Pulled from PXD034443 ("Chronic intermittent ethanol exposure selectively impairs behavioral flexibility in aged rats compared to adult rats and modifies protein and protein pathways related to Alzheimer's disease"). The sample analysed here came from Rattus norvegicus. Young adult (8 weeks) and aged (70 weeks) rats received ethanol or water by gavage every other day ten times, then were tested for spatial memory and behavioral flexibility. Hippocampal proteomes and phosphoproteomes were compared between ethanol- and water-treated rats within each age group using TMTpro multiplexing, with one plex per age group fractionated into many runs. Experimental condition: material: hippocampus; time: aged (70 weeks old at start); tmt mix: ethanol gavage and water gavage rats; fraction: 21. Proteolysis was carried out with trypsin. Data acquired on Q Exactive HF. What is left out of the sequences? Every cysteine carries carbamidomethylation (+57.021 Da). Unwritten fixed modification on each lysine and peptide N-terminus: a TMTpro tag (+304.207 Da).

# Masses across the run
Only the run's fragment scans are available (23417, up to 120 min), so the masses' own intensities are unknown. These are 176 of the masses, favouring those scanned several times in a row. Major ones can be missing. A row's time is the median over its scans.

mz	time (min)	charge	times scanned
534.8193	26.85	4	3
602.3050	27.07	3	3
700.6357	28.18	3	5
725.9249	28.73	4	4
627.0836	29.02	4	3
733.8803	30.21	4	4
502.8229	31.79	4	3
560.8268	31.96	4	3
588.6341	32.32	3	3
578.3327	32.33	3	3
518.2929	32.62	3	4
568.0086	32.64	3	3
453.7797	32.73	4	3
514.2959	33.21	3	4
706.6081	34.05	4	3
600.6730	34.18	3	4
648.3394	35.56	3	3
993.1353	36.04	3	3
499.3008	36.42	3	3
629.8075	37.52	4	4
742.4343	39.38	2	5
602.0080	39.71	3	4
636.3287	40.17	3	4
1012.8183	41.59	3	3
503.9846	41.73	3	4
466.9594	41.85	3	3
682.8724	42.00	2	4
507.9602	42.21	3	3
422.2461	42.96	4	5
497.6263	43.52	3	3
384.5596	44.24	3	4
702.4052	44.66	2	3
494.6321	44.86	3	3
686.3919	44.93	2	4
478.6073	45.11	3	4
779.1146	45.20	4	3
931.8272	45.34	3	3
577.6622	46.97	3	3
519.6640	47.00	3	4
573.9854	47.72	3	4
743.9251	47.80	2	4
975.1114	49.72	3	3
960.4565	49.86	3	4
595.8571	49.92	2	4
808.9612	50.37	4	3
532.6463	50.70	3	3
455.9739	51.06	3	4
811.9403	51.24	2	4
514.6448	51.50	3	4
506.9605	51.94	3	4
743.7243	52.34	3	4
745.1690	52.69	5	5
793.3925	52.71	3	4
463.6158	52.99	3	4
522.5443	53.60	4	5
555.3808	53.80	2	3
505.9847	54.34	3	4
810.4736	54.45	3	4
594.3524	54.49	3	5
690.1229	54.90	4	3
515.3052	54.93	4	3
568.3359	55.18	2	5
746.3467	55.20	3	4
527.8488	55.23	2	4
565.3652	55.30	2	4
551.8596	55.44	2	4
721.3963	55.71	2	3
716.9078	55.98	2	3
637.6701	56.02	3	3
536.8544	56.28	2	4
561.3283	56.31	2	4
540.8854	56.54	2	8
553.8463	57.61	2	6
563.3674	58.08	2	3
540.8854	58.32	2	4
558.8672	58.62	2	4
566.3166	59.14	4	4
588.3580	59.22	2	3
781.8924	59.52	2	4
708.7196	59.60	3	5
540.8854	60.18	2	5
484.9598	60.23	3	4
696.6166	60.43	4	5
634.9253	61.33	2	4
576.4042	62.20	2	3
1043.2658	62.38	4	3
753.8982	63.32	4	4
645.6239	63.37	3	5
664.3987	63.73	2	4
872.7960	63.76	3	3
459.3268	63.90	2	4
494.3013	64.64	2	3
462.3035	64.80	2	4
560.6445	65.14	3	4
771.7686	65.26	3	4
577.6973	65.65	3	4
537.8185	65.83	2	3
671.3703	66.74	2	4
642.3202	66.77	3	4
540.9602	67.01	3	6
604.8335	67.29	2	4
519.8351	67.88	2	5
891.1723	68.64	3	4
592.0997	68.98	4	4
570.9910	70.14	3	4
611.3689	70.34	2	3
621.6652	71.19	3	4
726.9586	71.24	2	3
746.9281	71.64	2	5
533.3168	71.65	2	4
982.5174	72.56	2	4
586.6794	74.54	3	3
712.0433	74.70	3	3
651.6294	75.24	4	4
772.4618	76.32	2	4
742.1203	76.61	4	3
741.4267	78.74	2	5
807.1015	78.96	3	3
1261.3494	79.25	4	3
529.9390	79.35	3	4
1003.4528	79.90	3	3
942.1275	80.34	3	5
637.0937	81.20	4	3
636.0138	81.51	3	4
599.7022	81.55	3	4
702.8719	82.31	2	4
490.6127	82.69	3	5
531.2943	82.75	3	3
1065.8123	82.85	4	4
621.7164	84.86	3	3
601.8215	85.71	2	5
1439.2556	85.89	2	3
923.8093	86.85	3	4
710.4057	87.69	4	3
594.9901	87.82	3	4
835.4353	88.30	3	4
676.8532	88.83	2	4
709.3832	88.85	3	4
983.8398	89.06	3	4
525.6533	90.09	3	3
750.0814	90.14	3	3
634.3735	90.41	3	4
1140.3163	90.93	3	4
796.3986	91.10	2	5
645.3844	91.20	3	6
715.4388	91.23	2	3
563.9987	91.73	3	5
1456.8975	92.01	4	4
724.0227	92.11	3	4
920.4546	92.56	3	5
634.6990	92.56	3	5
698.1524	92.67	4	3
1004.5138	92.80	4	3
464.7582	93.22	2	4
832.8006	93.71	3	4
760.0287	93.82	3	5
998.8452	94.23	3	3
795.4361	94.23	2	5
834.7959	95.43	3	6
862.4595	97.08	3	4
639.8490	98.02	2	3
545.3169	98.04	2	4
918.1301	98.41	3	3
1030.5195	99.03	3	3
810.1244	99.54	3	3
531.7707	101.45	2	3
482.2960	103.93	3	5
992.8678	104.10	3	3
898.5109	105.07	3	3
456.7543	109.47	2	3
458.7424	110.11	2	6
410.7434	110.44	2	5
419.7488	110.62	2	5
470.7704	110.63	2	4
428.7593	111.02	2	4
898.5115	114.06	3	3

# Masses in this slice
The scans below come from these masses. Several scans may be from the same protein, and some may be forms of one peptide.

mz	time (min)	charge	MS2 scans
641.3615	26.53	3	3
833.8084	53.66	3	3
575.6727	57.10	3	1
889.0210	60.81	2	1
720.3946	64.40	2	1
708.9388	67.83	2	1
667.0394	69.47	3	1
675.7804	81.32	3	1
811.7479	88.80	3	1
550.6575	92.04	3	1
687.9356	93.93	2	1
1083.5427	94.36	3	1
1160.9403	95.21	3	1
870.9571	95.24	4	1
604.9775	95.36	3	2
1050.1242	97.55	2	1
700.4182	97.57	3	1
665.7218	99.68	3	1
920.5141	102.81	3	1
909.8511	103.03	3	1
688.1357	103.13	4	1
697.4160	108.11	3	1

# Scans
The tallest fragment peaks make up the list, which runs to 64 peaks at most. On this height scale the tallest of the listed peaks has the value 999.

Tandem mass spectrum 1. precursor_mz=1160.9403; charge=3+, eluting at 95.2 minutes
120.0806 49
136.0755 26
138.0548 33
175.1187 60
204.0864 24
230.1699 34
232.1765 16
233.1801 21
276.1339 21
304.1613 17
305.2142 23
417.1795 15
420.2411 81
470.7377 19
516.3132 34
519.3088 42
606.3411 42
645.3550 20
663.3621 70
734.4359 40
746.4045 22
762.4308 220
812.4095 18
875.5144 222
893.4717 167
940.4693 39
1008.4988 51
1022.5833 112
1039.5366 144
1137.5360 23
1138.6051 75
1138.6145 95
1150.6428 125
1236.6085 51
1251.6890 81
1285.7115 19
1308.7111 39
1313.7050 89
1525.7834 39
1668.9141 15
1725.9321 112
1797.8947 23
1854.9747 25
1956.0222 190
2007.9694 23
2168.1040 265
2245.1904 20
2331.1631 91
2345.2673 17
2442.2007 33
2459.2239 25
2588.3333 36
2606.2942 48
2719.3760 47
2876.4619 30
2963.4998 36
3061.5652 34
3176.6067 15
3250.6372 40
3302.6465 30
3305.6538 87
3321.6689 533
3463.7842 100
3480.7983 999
Matched peaks: imm. F = 120.08, imm. Y = 136.08, y1 = 175.12, internal-FQ = 276.13, y2 = 304.16, tag ion = 305.21, b1 = 420.24, y4 = 516.31, b2 = 519.31, b3 = 606.34, y5 = 645.36, b4 = 663.36, a5 = 734.44, y6 = 746.40, b5 = 762.43, b6 = 875.51, y7 = 893.47, y8 = 1008.50, b7 = 1022.58, y9 = 1137.54, b8 = 1150.64, y10 = 1236.61, a9 = 1285.71, b9 = 1313.71, b11 = 1525.78, y11 = 1668.91, y12 = 1725.93, y13 = 1854.97, y14 = 1956.02, y16 = 2168.10, b15 = 2245.19, y17 = 2331.16, y18-NH3 = 2442.20, y18 = 2459.22, b18 = 2588.33, y19 = 2606.29, y20 = 2719.38, y24 = 3061.57, parent = 3480.80
Interpretation: DVSGVLFQYPDTEGKVEDFTELVER (secure)
Source protein: Glycine cleavage system P protein (Gldc, A0A8I6AWV3)

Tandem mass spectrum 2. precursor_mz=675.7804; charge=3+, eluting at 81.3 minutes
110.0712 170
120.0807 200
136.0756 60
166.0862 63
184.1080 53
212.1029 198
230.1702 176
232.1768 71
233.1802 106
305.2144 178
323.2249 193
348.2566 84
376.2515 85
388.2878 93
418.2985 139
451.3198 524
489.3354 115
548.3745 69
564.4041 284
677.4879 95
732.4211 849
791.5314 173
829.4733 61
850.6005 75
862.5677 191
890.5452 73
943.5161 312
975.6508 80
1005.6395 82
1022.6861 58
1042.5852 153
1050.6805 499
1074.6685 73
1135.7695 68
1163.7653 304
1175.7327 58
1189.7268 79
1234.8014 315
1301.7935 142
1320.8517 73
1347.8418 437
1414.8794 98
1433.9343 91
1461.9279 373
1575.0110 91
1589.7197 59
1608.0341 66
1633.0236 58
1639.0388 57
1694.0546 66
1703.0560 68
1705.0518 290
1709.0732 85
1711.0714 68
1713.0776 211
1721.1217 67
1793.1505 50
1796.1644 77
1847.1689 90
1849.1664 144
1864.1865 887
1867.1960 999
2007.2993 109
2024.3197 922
Matched peaks: tag ion = 305.21, b1 = 418.30, y1 = 451.32, y2 = 564.40, y3 = 677.49, y4 = 791.53, b2 = 850.60, y5 = 862.57, y6 = 975.65, a4 = 1022.69, b4 = 1050.68, a5 = 1135.77, b5 = 1163.77, y8 = 1175.73, b6 = 1234.80, a8 = 1433.93, b8 = 1461.93, b9 = 1575.01, y9 = 1608.03
Interpretation: LKAEIANLIK (secure)
Source protein: Ras-specific guanine nucleotide-releasing factor 1 (Rasgrf1, P28818)

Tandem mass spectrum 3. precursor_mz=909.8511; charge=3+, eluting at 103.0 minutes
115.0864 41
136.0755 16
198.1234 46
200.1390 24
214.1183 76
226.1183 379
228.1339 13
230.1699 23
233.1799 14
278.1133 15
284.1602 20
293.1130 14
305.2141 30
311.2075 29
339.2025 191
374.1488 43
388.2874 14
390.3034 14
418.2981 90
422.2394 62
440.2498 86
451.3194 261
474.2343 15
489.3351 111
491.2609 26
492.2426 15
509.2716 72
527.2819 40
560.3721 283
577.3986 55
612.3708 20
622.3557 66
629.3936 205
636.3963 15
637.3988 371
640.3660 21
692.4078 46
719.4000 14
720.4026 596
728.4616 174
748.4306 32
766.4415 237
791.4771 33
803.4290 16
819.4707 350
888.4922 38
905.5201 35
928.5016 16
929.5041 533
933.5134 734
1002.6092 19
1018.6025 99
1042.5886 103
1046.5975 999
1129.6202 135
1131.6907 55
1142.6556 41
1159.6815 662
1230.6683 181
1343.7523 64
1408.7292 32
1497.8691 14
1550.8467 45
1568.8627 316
Matched peaks: imm. Y = 136.08, internal-PQ-CO = 198.12, internal-NL-CO = 200.14, internal-VN = 214.12, internal-PQ = 226.12, internal-NL = 228.13, internal-YE = 293.11, tag ion = 305.21, internal-IPQ = 339.20, internal-CVN = 374.15, a1 = 390.30, b1 = 418.30, internal-PQIT = 440.25, y1 = 451.32, b2 = 489.34, internal-PQITS = 527.28, b3 = 560.37, y2 = 637.40, internal-PQITSI = 640.37, a4 = 692.41, b4 = 720.40, y3-H2O = 748.43, y3 = 766.44, a5 = 791.48, b5 = 819.47, a6 = 905.52, y4 = 929.50, b6 = 933.51, a7 = 1018.60, y5 = 1042.59, b7 = 1046.60, y6 = 1129.62, a8 = 1131.69, b8-NH3 = 1142.66, b8 = 1159.68, y7 = 1230.67, y8 = 1343.75, b11 = 1497.87, y10-H2O = 1550.85, y10 = 1568.86
Interpretation: LAACVNLIPQITSIYEWK (secure)
Source protein: Protein CutA (Cuta, Q6MGD0)

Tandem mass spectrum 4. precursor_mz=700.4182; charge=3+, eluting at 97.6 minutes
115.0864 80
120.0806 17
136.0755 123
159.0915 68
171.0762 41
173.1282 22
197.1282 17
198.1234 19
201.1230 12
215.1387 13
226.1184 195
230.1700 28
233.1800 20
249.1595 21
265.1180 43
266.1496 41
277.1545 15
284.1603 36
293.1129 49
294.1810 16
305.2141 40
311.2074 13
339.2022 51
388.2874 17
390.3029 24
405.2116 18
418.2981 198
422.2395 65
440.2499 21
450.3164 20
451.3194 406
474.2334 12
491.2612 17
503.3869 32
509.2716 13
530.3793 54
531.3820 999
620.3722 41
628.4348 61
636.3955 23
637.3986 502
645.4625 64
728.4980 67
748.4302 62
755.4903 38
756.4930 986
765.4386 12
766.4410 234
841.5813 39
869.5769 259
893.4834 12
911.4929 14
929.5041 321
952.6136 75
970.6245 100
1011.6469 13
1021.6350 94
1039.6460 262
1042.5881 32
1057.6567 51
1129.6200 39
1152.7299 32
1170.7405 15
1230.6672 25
Relative to scan 3, the neutral mass is about 628.30 Da lighter. Shared peaks include that scan's b1, y1, y2, y3, y4, y5, y6 and y7. Moved by the same mass: scan 3's b8 to 531.38 (b2 here), b11 to 869.58 (b5 here).
Matched peaks: imm. Y = 136.08, imm. W = 159.09, internal-SI-CO = 173.13, internal-IT-H2O = 197.13, internal-PQ-CO = 198.12, internal-SI = 201.12, internal-IT = 215.14, internal-PQ = 226.12, internal-IY-CO = 249.16, internal-YE-CO = 265.12, internal-IY = 277.15, internal-YE = 293.11, tag ion = 305.21, internal-IPQ = 339.20, a1 = 390.30, b1 = 418.30, internal-PQIT = 440.25, y1 = 451.32, a2 = 503.39, b2 = 531.38, y2-NH3 = 620.37, b3 = 628.43, y2 = 637.40, a4 = 728.50, y3-H2O = 748.43, b4 = 756.49, y3 = 766.44, a5 = 841.58, b5 = 869.58, y4-H2O = 911.49, y4 = 929.50, b6-H2O = 952.61, b6 = 970.62, b7-H2O = 1039.65, y5 = 1042.59, b7 = 1057.66, y6 = 1129.62, b8-H2O = 1152.73, b8 = 1170.74, y7 = 1230.67
Interpretation: LIPQITSIYEWK (secure)
Source protein: Protein CutA (Cuta, Q6MGD0)

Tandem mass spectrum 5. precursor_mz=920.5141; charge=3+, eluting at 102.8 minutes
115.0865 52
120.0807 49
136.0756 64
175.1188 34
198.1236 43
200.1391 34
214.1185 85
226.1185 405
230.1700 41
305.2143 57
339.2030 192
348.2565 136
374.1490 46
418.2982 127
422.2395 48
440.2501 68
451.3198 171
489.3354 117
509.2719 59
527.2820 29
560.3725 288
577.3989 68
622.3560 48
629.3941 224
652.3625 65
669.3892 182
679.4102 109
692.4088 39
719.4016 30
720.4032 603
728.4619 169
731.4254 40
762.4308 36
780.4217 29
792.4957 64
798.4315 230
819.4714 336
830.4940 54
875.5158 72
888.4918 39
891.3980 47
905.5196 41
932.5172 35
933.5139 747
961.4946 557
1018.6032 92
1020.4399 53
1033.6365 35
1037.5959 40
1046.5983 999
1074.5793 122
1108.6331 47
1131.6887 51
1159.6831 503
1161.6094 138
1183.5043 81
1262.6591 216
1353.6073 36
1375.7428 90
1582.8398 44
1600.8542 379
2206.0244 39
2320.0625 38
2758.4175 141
Relative to scan 3, the neutral mass is about 31.99 Da heavier. Recurring here: scan 3's b2, b3, b4, b5, b6, b7, b8 and y1. Shifted by that mass: that scan's y2 to 669.39, y3 to 798.43, y4 to 961.49, y5 to 1074.58, y6 to 1161.61.
Matched peaks: imm. Y = 136.08, internal-PQ-CO = 198.12, internal-VN = 214.12, internal-PQ = 226.12, tag ion = 305.21, internal-IPQ = 339.20, internal-CVN = 374.15, b1 = 418.30, internal-PQIT = 440.25, y1 = 451.32, b2 = 489.34, internal-PQITS = 527.28, b3 = 560.37, y2-NH3 = 652.36, y2 = 669.39, a4 = 692.41, b4 = 720.40, y3-H2O = 780.42, y3 = 798.43, b5 = 819.47, a6 = 905.52, b6 = 933.51, y4 = 961.49, a7 = 1018.60, b7 = 1046.60, y5 = 1074.58, a8 = 1131.69, b8 = 1159.68, y6 = 1161.61, y7 = 1262.66, y8 = 1375.74, y10-H2O = 1582.84, y10 = 1600.85
Interpretation: LAACVNLIPQITSIYEW[Dioxidation]K (probable)
Source protein: Protein CutA (Cuta, Q6MGD0)

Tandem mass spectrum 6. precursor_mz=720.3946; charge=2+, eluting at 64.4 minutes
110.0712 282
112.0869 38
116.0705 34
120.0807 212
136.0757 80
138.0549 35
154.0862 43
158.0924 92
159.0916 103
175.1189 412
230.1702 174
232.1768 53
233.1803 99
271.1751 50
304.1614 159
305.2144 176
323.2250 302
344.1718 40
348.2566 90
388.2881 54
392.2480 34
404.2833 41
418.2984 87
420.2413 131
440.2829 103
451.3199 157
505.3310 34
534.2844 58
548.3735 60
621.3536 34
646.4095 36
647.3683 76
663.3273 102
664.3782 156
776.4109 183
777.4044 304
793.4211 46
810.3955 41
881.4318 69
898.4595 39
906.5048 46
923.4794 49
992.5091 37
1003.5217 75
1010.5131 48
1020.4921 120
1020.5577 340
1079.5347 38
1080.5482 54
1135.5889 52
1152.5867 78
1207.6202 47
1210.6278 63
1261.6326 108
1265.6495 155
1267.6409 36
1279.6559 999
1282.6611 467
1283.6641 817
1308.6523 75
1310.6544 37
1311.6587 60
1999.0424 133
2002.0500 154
Matched peaks: imm. R-NH3 = 112.09, imm. F = 120.08, y1-NH3 = 158.09, y1 = 175.12, y2-NH3 = 271.18, tag ion = 305.21, a1 = 392.25, b1 = 420.24, b2 = 534.28, b3 = 647.37, y6 = 664.38, b4 = 776.41, y7 = 793.42, y8 = 906.50, b5 = 923.48, b6-H2O = 992.51, y9-NH3 = 1003.52, b6 = 1010.51, b8 = 1152.59
Interpretation: DNLEFSAALR (secure)
Source protein: ATP-binding cassette, subfamily G (WHITE), member 3-like 3 (Abcg3l2, A0A0G2JTZ9)

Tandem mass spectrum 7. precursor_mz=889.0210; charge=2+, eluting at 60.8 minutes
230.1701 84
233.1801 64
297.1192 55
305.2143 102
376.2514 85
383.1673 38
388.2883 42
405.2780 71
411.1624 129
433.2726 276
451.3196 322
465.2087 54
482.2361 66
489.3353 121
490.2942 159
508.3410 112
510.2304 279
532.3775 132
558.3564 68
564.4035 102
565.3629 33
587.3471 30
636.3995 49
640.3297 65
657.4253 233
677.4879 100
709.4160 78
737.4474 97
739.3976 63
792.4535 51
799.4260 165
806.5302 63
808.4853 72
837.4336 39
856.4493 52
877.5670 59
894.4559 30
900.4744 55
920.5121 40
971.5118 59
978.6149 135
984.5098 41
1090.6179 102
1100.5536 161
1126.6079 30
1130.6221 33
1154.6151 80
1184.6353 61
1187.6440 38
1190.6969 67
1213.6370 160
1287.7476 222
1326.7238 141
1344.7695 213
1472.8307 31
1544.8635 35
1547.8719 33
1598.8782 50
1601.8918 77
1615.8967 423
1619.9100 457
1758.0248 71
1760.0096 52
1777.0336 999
Matched peaks: tag ion = 305.21, a1 = 405.28, b1 = 433.27, y1 = 451.32, b2 = 490.29, y2 = 564.40, b3 = 587.35, y3 = 677.49, b5 = 799.43, y4 = 806.53, y5 = 877.57, b6 = 900.47, b7 = 971.51, y6 = 978.61, b8 = 1100.55, y8 = 1190.70, b9 = 1213.64, y9 = 1287.75, b10 = 1326.72, y10 = 1344.77, parent = 1777.03
Interpretation: QGPPDTAELIK (secure)
Source protein: Alpha-ketoglutarate dehydrogenase subunit 4 (Kgd4, A0A8I6AK02)

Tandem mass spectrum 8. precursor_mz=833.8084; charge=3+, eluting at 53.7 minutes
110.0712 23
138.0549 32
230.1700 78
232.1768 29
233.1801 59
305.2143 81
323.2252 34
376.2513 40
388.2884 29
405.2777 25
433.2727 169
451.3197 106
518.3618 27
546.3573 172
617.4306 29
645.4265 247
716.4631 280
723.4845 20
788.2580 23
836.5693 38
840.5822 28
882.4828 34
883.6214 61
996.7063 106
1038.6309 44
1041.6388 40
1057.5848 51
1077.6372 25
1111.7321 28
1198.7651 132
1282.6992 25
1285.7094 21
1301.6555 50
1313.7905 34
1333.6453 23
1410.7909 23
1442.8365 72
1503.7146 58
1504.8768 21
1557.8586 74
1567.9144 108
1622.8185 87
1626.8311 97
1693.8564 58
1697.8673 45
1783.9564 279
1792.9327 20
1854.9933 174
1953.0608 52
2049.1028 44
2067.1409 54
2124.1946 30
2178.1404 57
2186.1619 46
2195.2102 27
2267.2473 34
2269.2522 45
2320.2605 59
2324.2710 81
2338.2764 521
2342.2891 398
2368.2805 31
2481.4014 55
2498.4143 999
Matched peaks: tag ion = 305.21, a1 = 405.28, b1 = 433.27, y1 = 451.32, a2 = 518.36, b2 = 546.36, a3 = 617.43, b3 = 645.43, b4 = 716.46, y2 = 883.62, y3 = 996.71, b7 = 1057.58, y4 = 1111.73, y5 = 1198.77, b9 = 1301.66, y6 = 1313.79, y7 = 1442.84, b11 = 1503.71, y8 = 1557.86, y10 = 1783.96, y11 = 1854.99, b13 = 2049.10, y13 = 2067.14
Interpretation: QLVAPEDEDSDIKK (secure)
Source protein: Ras-specific guanine nucleotide-releasing factor 1 (Rasgrf1, P28818)

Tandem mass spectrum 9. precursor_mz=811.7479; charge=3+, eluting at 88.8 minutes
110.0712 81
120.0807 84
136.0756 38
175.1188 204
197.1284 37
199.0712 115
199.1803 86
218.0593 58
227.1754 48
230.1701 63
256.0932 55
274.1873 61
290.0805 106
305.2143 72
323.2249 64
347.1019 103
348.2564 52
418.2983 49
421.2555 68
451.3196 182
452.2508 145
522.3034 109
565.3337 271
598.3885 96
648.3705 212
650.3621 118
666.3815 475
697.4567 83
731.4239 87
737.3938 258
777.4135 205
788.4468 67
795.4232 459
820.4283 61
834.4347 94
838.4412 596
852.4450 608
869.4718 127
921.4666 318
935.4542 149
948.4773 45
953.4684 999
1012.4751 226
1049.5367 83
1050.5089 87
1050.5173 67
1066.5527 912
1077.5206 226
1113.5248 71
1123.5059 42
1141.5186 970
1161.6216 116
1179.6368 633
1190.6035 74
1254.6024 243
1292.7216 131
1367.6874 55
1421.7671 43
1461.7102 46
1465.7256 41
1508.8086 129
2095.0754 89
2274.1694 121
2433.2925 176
Matched peaks: imm. F = 120.08, y1 = 175.12, internal-IL-CO = 199.18, internal-GC = 218.06, internal-IL = 227.18, y2 = 274.19, internal-CE = 290.08, tag ion = 305.21, internal-EGC = 347.10, y3 = 421.26, b1 = 452.25, y4 = 522.30, b2 = 565.33, b3-H2O = 648.37, y5 = 650.36, b3 = 666.38, b4-CH4SO = 731.42, y6 = 737.39, b4-H2O = 777.41, b5-CH4SO = 788.45, b4 = 795.42, y7-H2O = 820.43, b5-H2O = 834.43, y7 = 838.44, b5 = 852.45, y8-H2O = 935.45, b6-CH4SO = 948.48, y8 = 953.47, b6 = 1012.48, y9 = 1066.55, b7-CH4SO = 1077.52, a7 = 1113.52, b7-H2O = 1123.51, b7 = 1141.52, y10-H2O = 1161.62, y10 = 1179.64, b8-CH4SO = 1190.60, b8 = 1254.60, y11 = 1292.72, b9 = 1367.69, y12 = 1421.77
Interpretation: M[Oxidation]ITEGCEILLDTSQTFVR (secure)
Source protein: Ras-specific guanine nucleotide-releasing factor 1 (Rasgrf1, P28818)

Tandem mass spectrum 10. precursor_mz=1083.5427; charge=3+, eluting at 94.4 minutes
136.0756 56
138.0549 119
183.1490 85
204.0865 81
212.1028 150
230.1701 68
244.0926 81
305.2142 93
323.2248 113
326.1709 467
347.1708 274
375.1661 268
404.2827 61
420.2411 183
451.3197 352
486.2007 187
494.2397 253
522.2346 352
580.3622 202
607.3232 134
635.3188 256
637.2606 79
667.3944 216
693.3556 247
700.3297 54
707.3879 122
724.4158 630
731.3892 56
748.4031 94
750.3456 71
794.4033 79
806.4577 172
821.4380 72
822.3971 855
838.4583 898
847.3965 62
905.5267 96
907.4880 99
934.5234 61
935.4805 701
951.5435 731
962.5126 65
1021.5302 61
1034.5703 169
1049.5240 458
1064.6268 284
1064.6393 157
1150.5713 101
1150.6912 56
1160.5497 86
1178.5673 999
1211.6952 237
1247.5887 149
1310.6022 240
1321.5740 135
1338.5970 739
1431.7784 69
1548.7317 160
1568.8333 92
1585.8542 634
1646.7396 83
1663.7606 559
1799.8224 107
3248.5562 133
Matched peaks: imm. Y = 136.08, internal-PGG = 212.10, internal-NE = 244.09, tag ion = 305.21, internal-PLD = 326.17, internal-PGGY = 375.17, b1 = 420.24, y1 = 451.32, internal-CPLD = 486.20, internal-PGGYF = 522.23, y2 = 580.36, internal-PGGYFI = 635.32, y3 = 667.39, b3 = 693.36, y4-NH3 = 707.39, y4 = 724.42, a4 = 794.40, y5-NH3 = 821.44, b4 = 822.40, y5 = 838.46, y14^2 = 907.49, y6-NH3 = 934.52, b5 = 935.48, y6 = 951.54, a6 = 1021.53, b6 = 1049.52, y7 = 1064.63, a7 = 1150.57, b7-H2O = 1160.55, b7 = 1178.57, y8 = 1211.70, a8 = 1310.60, b8-NH3 = 1321.57, b8 = 1338.60, y10 = 1431.78, b10 = 1548.73, y12-NH3 = 1568.83, y12 = 1585.85, b11-NH3 = 1646.74, b11 = 1663.76, b13-H2O = 1799.82
Interpretation: DLCELNECPLDPGGYFIINGSEK (secure)
Source protein: DNA-directed RNA polymerase subunit beta (Polr2b, A6JCV0)

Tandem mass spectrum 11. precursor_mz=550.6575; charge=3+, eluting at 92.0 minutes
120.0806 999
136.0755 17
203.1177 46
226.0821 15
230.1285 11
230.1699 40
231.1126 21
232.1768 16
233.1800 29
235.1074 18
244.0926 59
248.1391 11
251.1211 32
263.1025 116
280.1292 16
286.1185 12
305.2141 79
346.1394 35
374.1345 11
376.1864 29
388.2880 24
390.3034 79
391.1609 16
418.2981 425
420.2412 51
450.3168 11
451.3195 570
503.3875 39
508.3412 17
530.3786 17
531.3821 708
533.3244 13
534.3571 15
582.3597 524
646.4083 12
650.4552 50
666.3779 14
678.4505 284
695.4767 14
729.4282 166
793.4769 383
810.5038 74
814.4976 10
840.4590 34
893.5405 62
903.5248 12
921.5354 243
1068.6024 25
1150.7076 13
Matched peaks: imm. F = 120.08, internal-FD-CO = 235.11, internal-DQ = 244.09, internal-FD = 263.10, tag ion = 305.21, internal-LFD = 376.19, a1 = 390.30, internal-FDQ = 391.16, b1 = 418.30, y1 = 451.32, a2 = 503.39, b2 = 531.38, y2 = 582.36, a3 = 650.46, b3 = 678.45, y3 = 729.43, b4 = 793.48, y4-NH3 = 840.46, a5 = 893.54, b5-H2O = 903.52, b5 = 921.54, b6 = 1068.60
Interpretation: LLFDQFMK (secure)
Source protein: Acyl-coenzyme A thioesterase THEM4 (Them4, Q566R0)

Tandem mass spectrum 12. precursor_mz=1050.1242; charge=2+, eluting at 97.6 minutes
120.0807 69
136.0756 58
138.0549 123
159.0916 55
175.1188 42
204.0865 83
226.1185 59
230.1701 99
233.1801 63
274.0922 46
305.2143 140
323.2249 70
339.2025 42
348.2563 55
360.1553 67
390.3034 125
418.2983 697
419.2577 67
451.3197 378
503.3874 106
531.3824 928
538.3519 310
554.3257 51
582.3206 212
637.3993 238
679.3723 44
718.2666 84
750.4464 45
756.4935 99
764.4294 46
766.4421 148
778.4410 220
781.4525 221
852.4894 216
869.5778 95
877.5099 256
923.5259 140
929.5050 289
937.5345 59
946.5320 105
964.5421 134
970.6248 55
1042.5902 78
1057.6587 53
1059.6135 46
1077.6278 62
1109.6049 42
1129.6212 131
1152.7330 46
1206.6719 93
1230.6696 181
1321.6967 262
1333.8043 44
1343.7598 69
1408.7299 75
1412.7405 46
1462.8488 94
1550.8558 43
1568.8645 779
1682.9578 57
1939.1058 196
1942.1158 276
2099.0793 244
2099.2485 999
The same neutral mass as scan 4, at another charge and at about the same time. The peaks in common include scan 4's b7, y1, y2, y3, y4, y5, y6 and y7.
Matched peaks: imm. Y = 136.08, imm. W = 159.09, internal-PQ = 226.12, tag ion = 305.21, internal-IPQ = 339.20, a1 = 390.30, b1 = 418.30, y1 = 451.32, a2 = 503.39, b2 = 531.38, y2 = 637.40, b4 = 756.49, y3 = 766.44, b5 = 869.58, y4 = 929.51, b6 = 970.62, y5 = 1042.59, b7 = 1057.66, y6 = 1129.62, b8-H2O = 1152.73, y7 = 1230.67, b9 = 1333.80, y8 = 1343.76, b10 = 1462.85, y10-H2O = 1550.86, y10 = 1568.86, parent = 2099.25
Interpretation: LIPQITSIYEWK (secure)
Source protein: Protein CutA (Cuta, Q6MGD0)

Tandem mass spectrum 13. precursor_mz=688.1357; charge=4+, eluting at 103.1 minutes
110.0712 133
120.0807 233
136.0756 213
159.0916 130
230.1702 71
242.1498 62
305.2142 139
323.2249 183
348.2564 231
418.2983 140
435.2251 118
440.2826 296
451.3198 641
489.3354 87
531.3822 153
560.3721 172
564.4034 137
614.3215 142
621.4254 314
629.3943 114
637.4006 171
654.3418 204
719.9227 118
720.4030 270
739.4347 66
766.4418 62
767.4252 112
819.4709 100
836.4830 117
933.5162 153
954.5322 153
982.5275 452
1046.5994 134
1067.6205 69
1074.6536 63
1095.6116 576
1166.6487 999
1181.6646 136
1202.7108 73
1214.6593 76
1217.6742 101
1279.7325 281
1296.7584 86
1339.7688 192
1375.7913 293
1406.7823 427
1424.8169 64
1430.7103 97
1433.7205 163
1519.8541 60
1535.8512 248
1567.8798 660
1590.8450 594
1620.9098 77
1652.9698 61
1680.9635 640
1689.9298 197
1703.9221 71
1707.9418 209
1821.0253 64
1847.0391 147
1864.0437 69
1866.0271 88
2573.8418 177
Matched peaks: none
Interpretation: none found

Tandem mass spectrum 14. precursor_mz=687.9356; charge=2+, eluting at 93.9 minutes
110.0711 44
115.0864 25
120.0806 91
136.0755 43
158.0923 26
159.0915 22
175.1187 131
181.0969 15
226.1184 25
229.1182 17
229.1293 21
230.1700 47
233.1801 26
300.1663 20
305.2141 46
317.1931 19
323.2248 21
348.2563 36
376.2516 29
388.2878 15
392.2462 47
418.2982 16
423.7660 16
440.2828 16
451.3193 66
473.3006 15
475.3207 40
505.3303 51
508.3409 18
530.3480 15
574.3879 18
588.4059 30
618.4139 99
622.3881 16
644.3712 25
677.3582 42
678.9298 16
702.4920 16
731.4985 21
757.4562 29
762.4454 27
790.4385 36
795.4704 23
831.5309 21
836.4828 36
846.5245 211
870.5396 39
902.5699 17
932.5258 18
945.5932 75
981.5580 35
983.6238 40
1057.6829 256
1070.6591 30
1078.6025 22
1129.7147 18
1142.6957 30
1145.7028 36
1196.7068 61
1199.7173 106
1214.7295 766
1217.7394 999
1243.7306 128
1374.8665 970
Matched peaks: y1-NH3 = 158.09, y1 = 175.12, y2-NH3 = 229.13, y3-NH3 = 300.17, tag ion = 305.21, y3 = 317.19, b1 = 392.25, b2 = 505.33, b3 = 618.41, y6 = 644.37, parent-H2O^2 = 678.93, b4 = 731.50, y7 = 757.46, b5 = 846.52, y8 = 870.54, b6 = 945.59, y9 = 983.62, b8 = 1129.71, parent = 1374.87
Interpretation: SLLLDVLAAR (secure)
Source protein: ATP-binding cassette, subfamily G (WHITE), member 3-like 3 (Abcg3l2, A0A0G2JTZ9)

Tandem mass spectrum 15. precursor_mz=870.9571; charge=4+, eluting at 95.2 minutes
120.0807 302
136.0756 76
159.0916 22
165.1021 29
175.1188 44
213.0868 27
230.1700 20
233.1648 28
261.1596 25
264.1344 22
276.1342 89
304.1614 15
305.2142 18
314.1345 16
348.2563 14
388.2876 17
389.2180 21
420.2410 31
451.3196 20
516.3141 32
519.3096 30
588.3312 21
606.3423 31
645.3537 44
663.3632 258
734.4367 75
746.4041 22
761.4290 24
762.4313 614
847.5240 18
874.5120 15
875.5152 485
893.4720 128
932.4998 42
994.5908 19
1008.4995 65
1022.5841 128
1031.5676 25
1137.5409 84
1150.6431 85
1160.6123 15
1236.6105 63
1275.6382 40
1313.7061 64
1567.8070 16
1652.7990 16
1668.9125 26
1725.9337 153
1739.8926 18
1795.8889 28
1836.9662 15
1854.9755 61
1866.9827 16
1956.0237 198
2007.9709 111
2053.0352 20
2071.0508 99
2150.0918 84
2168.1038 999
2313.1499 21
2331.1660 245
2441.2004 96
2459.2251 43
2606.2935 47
The same neutral mass as scan 1, at another charge and at about the same time. Shared peaks include scan 1's y11, y12, y13, y14, y16, y17, y18 and y19.
Matched peaks: imm. F = 120.08, imm. Y = 136.08, y1 = 175.12, internal-PD = 213.09, internal-LF-CO = 233.16, internal-LF = 261.16, internal-FQ = 276.13, y2 = 304.16, tag ion = 305.21, internal-PDT = 314.13, internal-LFQ = 389.22, b1 = 420.24, y4 = 516.31, b2 = 519.31, b3-H2O = 588.33, b3 = 606.34, y5 = 645.35, b4 = 663.36, a5 = 734.44, y6 = 746.40, b5 = 762.43, a6 = 847.52, b6 = 875.52, y7 = 893.47, internal-PDTEGK = 932.50, a7 = 994.59, y8 = 1008.50, b7 = 1022.58, y9 = 1137.54, b8 = 1150.64, y10 = 1236.61, b9 = 1313.71, y11 = 1668.91, y12 = 1725.93, y13-H2O = 1836.97, y13 = 1854.98, y14 = 1956.02, y15-H2O = 2053.04, y15 = 2071.05, y16-H2O = 2150.09, y16 = 2168.10, y17-H2O = 2313.15, y17 = 2331.17, y18-H2O = 2441.20, y18 = 2459.23, y19 = 2606.29
Interpretation: DVSGVLFQYPDTEGKVEDFTELVER (secure)
Source protein: Glycine cleavage system P protein (Gldc, A0A8I6AWV3)

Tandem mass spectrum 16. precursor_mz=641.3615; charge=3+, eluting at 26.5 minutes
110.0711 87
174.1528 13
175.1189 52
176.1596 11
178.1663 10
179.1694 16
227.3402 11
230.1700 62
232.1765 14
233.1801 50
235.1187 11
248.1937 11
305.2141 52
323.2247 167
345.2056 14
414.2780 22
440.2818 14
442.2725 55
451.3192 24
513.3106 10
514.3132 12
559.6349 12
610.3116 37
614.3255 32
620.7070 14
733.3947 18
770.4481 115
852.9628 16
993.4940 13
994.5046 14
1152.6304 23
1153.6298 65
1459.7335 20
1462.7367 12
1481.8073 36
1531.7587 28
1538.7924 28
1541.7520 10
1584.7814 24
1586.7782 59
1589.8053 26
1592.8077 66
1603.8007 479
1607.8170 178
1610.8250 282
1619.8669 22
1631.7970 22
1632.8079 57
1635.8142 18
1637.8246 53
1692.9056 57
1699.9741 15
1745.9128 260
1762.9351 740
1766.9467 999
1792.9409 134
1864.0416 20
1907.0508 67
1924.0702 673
Matched peaks: none
Interpretation: unassigned

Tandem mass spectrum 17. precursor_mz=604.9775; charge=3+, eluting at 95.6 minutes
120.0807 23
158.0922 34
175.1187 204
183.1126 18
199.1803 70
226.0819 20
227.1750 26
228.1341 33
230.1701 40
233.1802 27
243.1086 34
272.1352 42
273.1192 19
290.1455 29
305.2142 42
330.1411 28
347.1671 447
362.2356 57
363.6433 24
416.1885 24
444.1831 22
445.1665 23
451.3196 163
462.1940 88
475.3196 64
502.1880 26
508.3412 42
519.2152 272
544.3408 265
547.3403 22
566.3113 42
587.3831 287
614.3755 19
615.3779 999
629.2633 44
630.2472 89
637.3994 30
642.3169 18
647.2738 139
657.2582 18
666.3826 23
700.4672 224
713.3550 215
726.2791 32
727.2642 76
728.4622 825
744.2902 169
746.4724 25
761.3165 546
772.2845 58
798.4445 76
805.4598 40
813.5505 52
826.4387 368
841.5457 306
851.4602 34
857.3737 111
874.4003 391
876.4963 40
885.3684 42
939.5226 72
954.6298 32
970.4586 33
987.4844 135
Matched peaks: none
Interpretation: no reliable match

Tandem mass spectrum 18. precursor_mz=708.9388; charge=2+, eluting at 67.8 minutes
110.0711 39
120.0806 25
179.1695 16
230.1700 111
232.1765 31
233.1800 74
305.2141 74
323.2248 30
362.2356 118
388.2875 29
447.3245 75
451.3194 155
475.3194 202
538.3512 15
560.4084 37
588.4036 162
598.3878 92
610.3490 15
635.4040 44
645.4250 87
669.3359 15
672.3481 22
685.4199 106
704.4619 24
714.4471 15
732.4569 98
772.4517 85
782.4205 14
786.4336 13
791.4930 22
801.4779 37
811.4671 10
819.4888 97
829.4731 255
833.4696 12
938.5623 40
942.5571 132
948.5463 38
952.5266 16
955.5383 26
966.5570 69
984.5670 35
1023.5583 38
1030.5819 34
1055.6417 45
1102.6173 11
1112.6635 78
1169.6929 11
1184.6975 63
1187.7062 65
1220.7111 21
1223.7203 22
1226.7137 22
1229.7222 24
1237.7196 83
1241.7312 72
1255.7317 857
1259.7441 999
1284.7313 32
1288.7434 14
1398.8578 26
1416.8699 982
Matched peaks: imm. F = 120.08, tag ion = 305.21, b1 = 362.24, a2 = 447.32, y1 = 451.32, b2 = 475.32, a3 = 560.41, b3 = 588.40, y2 = 598.39, b4 = 645.43, y3 = 685.42, a5 = 704.46, b5-H2O = 714.45, b5 = 732.46, y4 = 772.45, a6 = 791.49, b6-H2O = 801.48, y5-H2O = 811.47, b6 = 819.49, y5 = 829.47, a7 = 938.56, y6 = 942.56, b7-H2O = 948.55, b7 = 966.56, y7 = 1055.64, parent = 1416.87
Interpretation: GLLGSSFK (secure)
Source protein: Glycine cleavage system P protein (Gldc, A0A8I6AWV3)

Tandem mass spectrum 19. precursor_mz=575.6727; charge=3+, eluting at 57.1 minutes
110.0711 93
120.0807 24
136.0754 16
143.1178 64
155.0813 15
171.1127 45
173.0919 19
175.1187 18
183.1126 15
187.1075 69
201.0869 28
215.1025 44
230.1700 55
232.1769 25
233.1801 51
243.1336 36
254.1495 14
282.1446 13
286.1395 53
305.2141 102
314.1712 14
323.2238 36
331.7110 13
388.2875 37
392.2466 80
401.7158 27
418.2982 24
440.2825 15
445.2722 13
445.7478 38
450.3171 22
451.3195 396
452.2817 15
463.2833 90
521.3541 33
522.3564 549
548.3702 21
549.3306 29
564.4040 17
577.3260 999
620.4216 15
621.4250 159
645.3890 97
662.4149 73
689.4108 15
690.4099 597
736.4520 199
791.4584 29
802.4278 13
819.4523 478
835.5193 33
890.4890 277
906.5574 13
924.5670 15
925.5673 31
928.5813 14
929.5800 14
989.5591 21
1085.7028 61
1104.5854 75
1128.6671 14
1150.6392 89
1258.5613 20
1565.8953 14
Matched peaks: internal-AV-CO = 143.12, internal-AV = 171.11, internal-EA-CO = 173.09, internal-VD-CO = 187.11, internal-EA = 201.09, internal-VD = 215.10, internal-IE = 243.13, internal-AVD = 286.14, tag ion = 305.21, internal-IEA = 314.17, b1 = 392.25, b2-H2O = 445.27, y1 = 451.32, b2 = 463.28, y2 = 522.36, a3 = 549.33, b3 = 577.33, y3 = 621.43, a4 = 662.41, b4 = 690.41, y4 = 736.45, a5 = 791.46, b5-NH3 = 802.43, b5 = 819.45, y5 = 835.52, b6 = 890.49, y6 = 906.56, b7 = 989.56, b8 = 1104.59
Interpretation: SANIEAVDVAK (secure)
Source protein: Glycine cleavage system P protein (Gldc, A0A8I6AWV3)

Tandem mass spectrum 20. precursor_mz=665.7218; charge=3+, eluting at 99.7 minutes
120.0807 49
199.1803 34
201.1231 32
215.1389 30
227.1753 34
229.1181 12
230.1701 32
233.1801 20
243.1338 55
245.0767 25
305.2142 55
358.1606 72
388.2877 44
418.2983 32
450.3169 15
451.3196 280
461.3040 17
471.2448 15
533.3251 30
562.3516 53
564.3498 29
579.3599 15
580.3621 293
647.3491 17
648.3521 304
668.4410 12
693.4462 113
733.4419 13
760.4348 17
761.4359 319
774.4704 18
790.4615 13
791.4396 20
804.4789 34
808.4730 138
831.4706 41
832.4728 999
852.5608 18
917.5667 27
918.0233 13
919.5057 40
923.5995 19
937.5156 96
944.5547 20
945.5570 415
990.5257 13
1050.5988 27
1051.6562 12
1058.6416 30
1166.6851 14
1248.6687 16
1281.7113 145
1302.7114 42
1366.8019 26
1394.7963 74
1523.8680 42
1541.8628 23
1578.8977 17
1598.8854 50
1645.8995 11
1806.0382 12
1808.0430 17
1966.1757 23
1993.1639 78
Matched peaks: internal-LL-CO = 199.18, internal-DL-CO = 201.12, internal-LE-CO = 215.14, internal-LL = 227.18, internal-DL = 229.12, internal-LE = 243.13, internal-ED = 245.08, tag ion = 305.21, internal-LED = 358.16, b1 = 418.30, y1 = 451.32, internal-LLED = 471.24, b2 = 533.33, y2-H2O = 562.35, y2 = 580.36, b3 = 648.35, y3 = 693.45, a4 = 733.44, b4 = 761.44, y4-H2O = 790.46, y4-NH3 = 791.44, a5 = 804.48, y4 = 808.47, b5 = 832.47, a6 = 917.57, y5-H2O = 919.51, y5 = 937.52, b6 = 945.56, y6 = 1050.60, b7 = 1058.64, b9 = 1302.71
Interpretation: LDDLALLEDLEK (secure)
Source protein: Serine/threonine-protein kinase PRP4 homolog (Prp4k, Q5RKH1)

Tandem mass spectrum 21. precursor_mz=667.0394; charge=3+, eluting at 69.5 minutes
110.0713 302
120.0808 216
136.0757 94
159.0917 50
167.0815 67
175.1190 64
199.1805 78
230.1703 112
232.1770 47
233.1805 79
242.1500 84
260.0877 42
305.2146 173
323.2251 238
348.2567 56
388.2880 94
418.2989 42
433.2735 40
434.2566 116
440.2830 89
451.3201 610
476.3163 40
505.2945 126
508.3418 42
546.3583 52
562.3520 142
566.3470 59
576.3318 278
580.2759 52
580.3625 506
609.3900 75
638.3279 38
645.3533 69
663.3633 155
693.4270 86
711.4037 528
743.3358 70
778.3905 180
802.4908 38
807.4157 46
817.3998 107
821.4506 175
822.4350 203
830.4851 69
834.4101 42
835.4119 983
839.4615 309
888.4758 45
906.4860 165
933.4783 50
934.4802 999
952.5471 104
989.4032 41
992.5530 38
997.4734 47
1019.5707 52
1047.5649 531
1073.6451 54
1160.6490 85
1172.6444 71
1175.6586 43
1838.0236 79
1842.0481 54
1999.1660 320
Matched peaks: internal-IQ = 242.15, internal-SN[Deamidated]G = 260.09, tag ion = 305.21, b1 = 434.26, y1 = 451.32, b2 = 505.29, y2-H2O = 562.35, b3 = 576.33, y2 = 580.36, b4-H2O = 645.35, b4 = 663.36, y3 = 711.40, b5 = 778.39, a6 = 807.42, b6-H2O = 817.40, y4-H2O = 821.45, y4-NH3 = 822.44, b6 = 835.41, y4 = 839.46, a7 = 906.49, b7 = 934.48, y5 = 952.55, a8 = 1019.57, b8 = 1047.56, b9 = 1160.65
Interpretation: EAASN[Deamidated]GVLIQMEK (secure)
Source protein: Cerebellin-1 (Cbln1, P63182)

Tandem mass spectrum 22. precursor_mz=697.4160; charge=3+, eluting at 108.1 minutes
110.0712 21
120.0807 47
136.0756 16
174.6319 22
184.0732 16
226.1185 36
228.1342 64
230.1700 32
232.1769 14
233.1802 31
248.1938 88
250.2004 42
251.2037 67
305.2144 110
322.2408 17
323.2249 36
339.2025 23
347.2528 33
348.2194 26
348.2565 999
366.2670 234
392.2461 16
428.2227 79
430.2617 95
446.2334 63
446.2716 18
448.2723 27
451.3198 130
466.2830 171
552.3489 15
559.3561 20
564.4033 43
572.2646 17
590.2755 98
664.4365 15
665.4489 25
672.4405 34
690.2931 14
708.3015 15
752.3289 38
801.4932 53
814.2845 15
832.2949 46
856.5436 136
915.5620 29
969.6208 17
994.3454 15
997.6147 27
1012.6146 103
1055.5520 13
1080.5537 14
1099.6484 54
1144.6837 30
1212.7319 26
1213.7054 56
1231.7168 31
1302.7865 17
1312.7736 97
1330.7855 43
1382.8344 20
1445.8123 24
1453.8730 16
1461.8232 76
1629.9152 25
Matched peaks: none
Interpretation: none found

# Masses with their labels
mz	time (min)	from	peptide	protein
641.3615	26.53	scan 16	unknown	-
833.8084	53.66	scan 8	QLVAPEDEDSDIKK	Rasgrf1
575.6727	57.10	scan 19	SANIEAVDVAK	Gldc
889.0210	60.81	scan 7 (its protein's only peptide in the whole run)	QGPPDTAELIK	Kgd4 (rests on one peptide)
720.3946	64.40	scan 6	DNLEFSAALR	Abcg3l2
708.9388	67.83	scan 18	GLLGSSFK	Gldc
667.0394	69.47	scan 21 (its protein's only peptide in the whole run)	EAASN[Deamidated]GVLIQMEK	Cbln1 (rests on one peptide)
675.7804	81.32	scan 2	LKAEIANLIK	Rasgrf1
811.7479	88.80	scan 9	M[Oxidation]ITEGCEILLDTSQTFVR	Rasgrf1
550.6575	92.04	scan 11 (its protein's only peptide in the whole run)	LLFDQFMK	Them4 (rests on one peptide)
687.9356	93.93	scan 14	SLLLDVLAAR	Abcg3l2
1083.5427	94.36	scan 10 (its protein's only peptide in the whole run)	DLCELNECPLDPGGYFIINGSEK	Polr2b (rests on one peptide)
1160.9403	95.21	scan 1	DVSGVLFQYPDTEGKVEDFTELVER	Gldc
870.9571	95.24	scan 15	DVSGVLFQYPDTEGKVEDFTELVER	Gldc
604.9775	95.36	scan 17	unknown	-
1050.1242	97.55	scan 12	LIPQITSIYEWK	Cuta
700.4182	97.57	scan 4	LIPQITSIYEWK	Cuta
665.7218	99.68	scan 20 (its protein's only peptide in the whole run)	LDDLALLEDLEK	Prp4k (rests on one peptide)
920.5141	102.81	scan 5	LAACVNLIPQITSIYEW[Dioxidation]K	Cuta
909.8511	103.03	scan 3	LAACVNLIPQITSIYEWK	Cuta
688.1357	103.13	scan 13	unknown	-
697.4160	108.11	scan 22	unknown	-

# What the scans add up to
- Scans 1, 15, 18 and 19: 3 peptides of Glycine cleavage system P protein (Gldc, A0A8I6AWV3). These scans cover residues 262-286, 511-518 and 865-875 of its 1012 residues.
- Scans 2, 8 and 9: 3 peptides of Ras-specific guanine nucleotide-releasing factor 1 (Rasgrf1, P28818). These scans cover residues 174-183, 192-205 and 442-459 of its 1244 residues.
- Scans 3, 4, 5 and 12: 2 peptides of Protein CutA (Cuta, Q6MGD0). These scans cover residues 91-108 of its 177 residues.
- Scans 6 and 14: 2 peptides of ATP-binding cassette, subfamily G (WHITE), member 3-like 3 (Abcg3l2, A0A0G2JTZ9). These scans cover residues 87-96 and 138-147 of its 661 residues.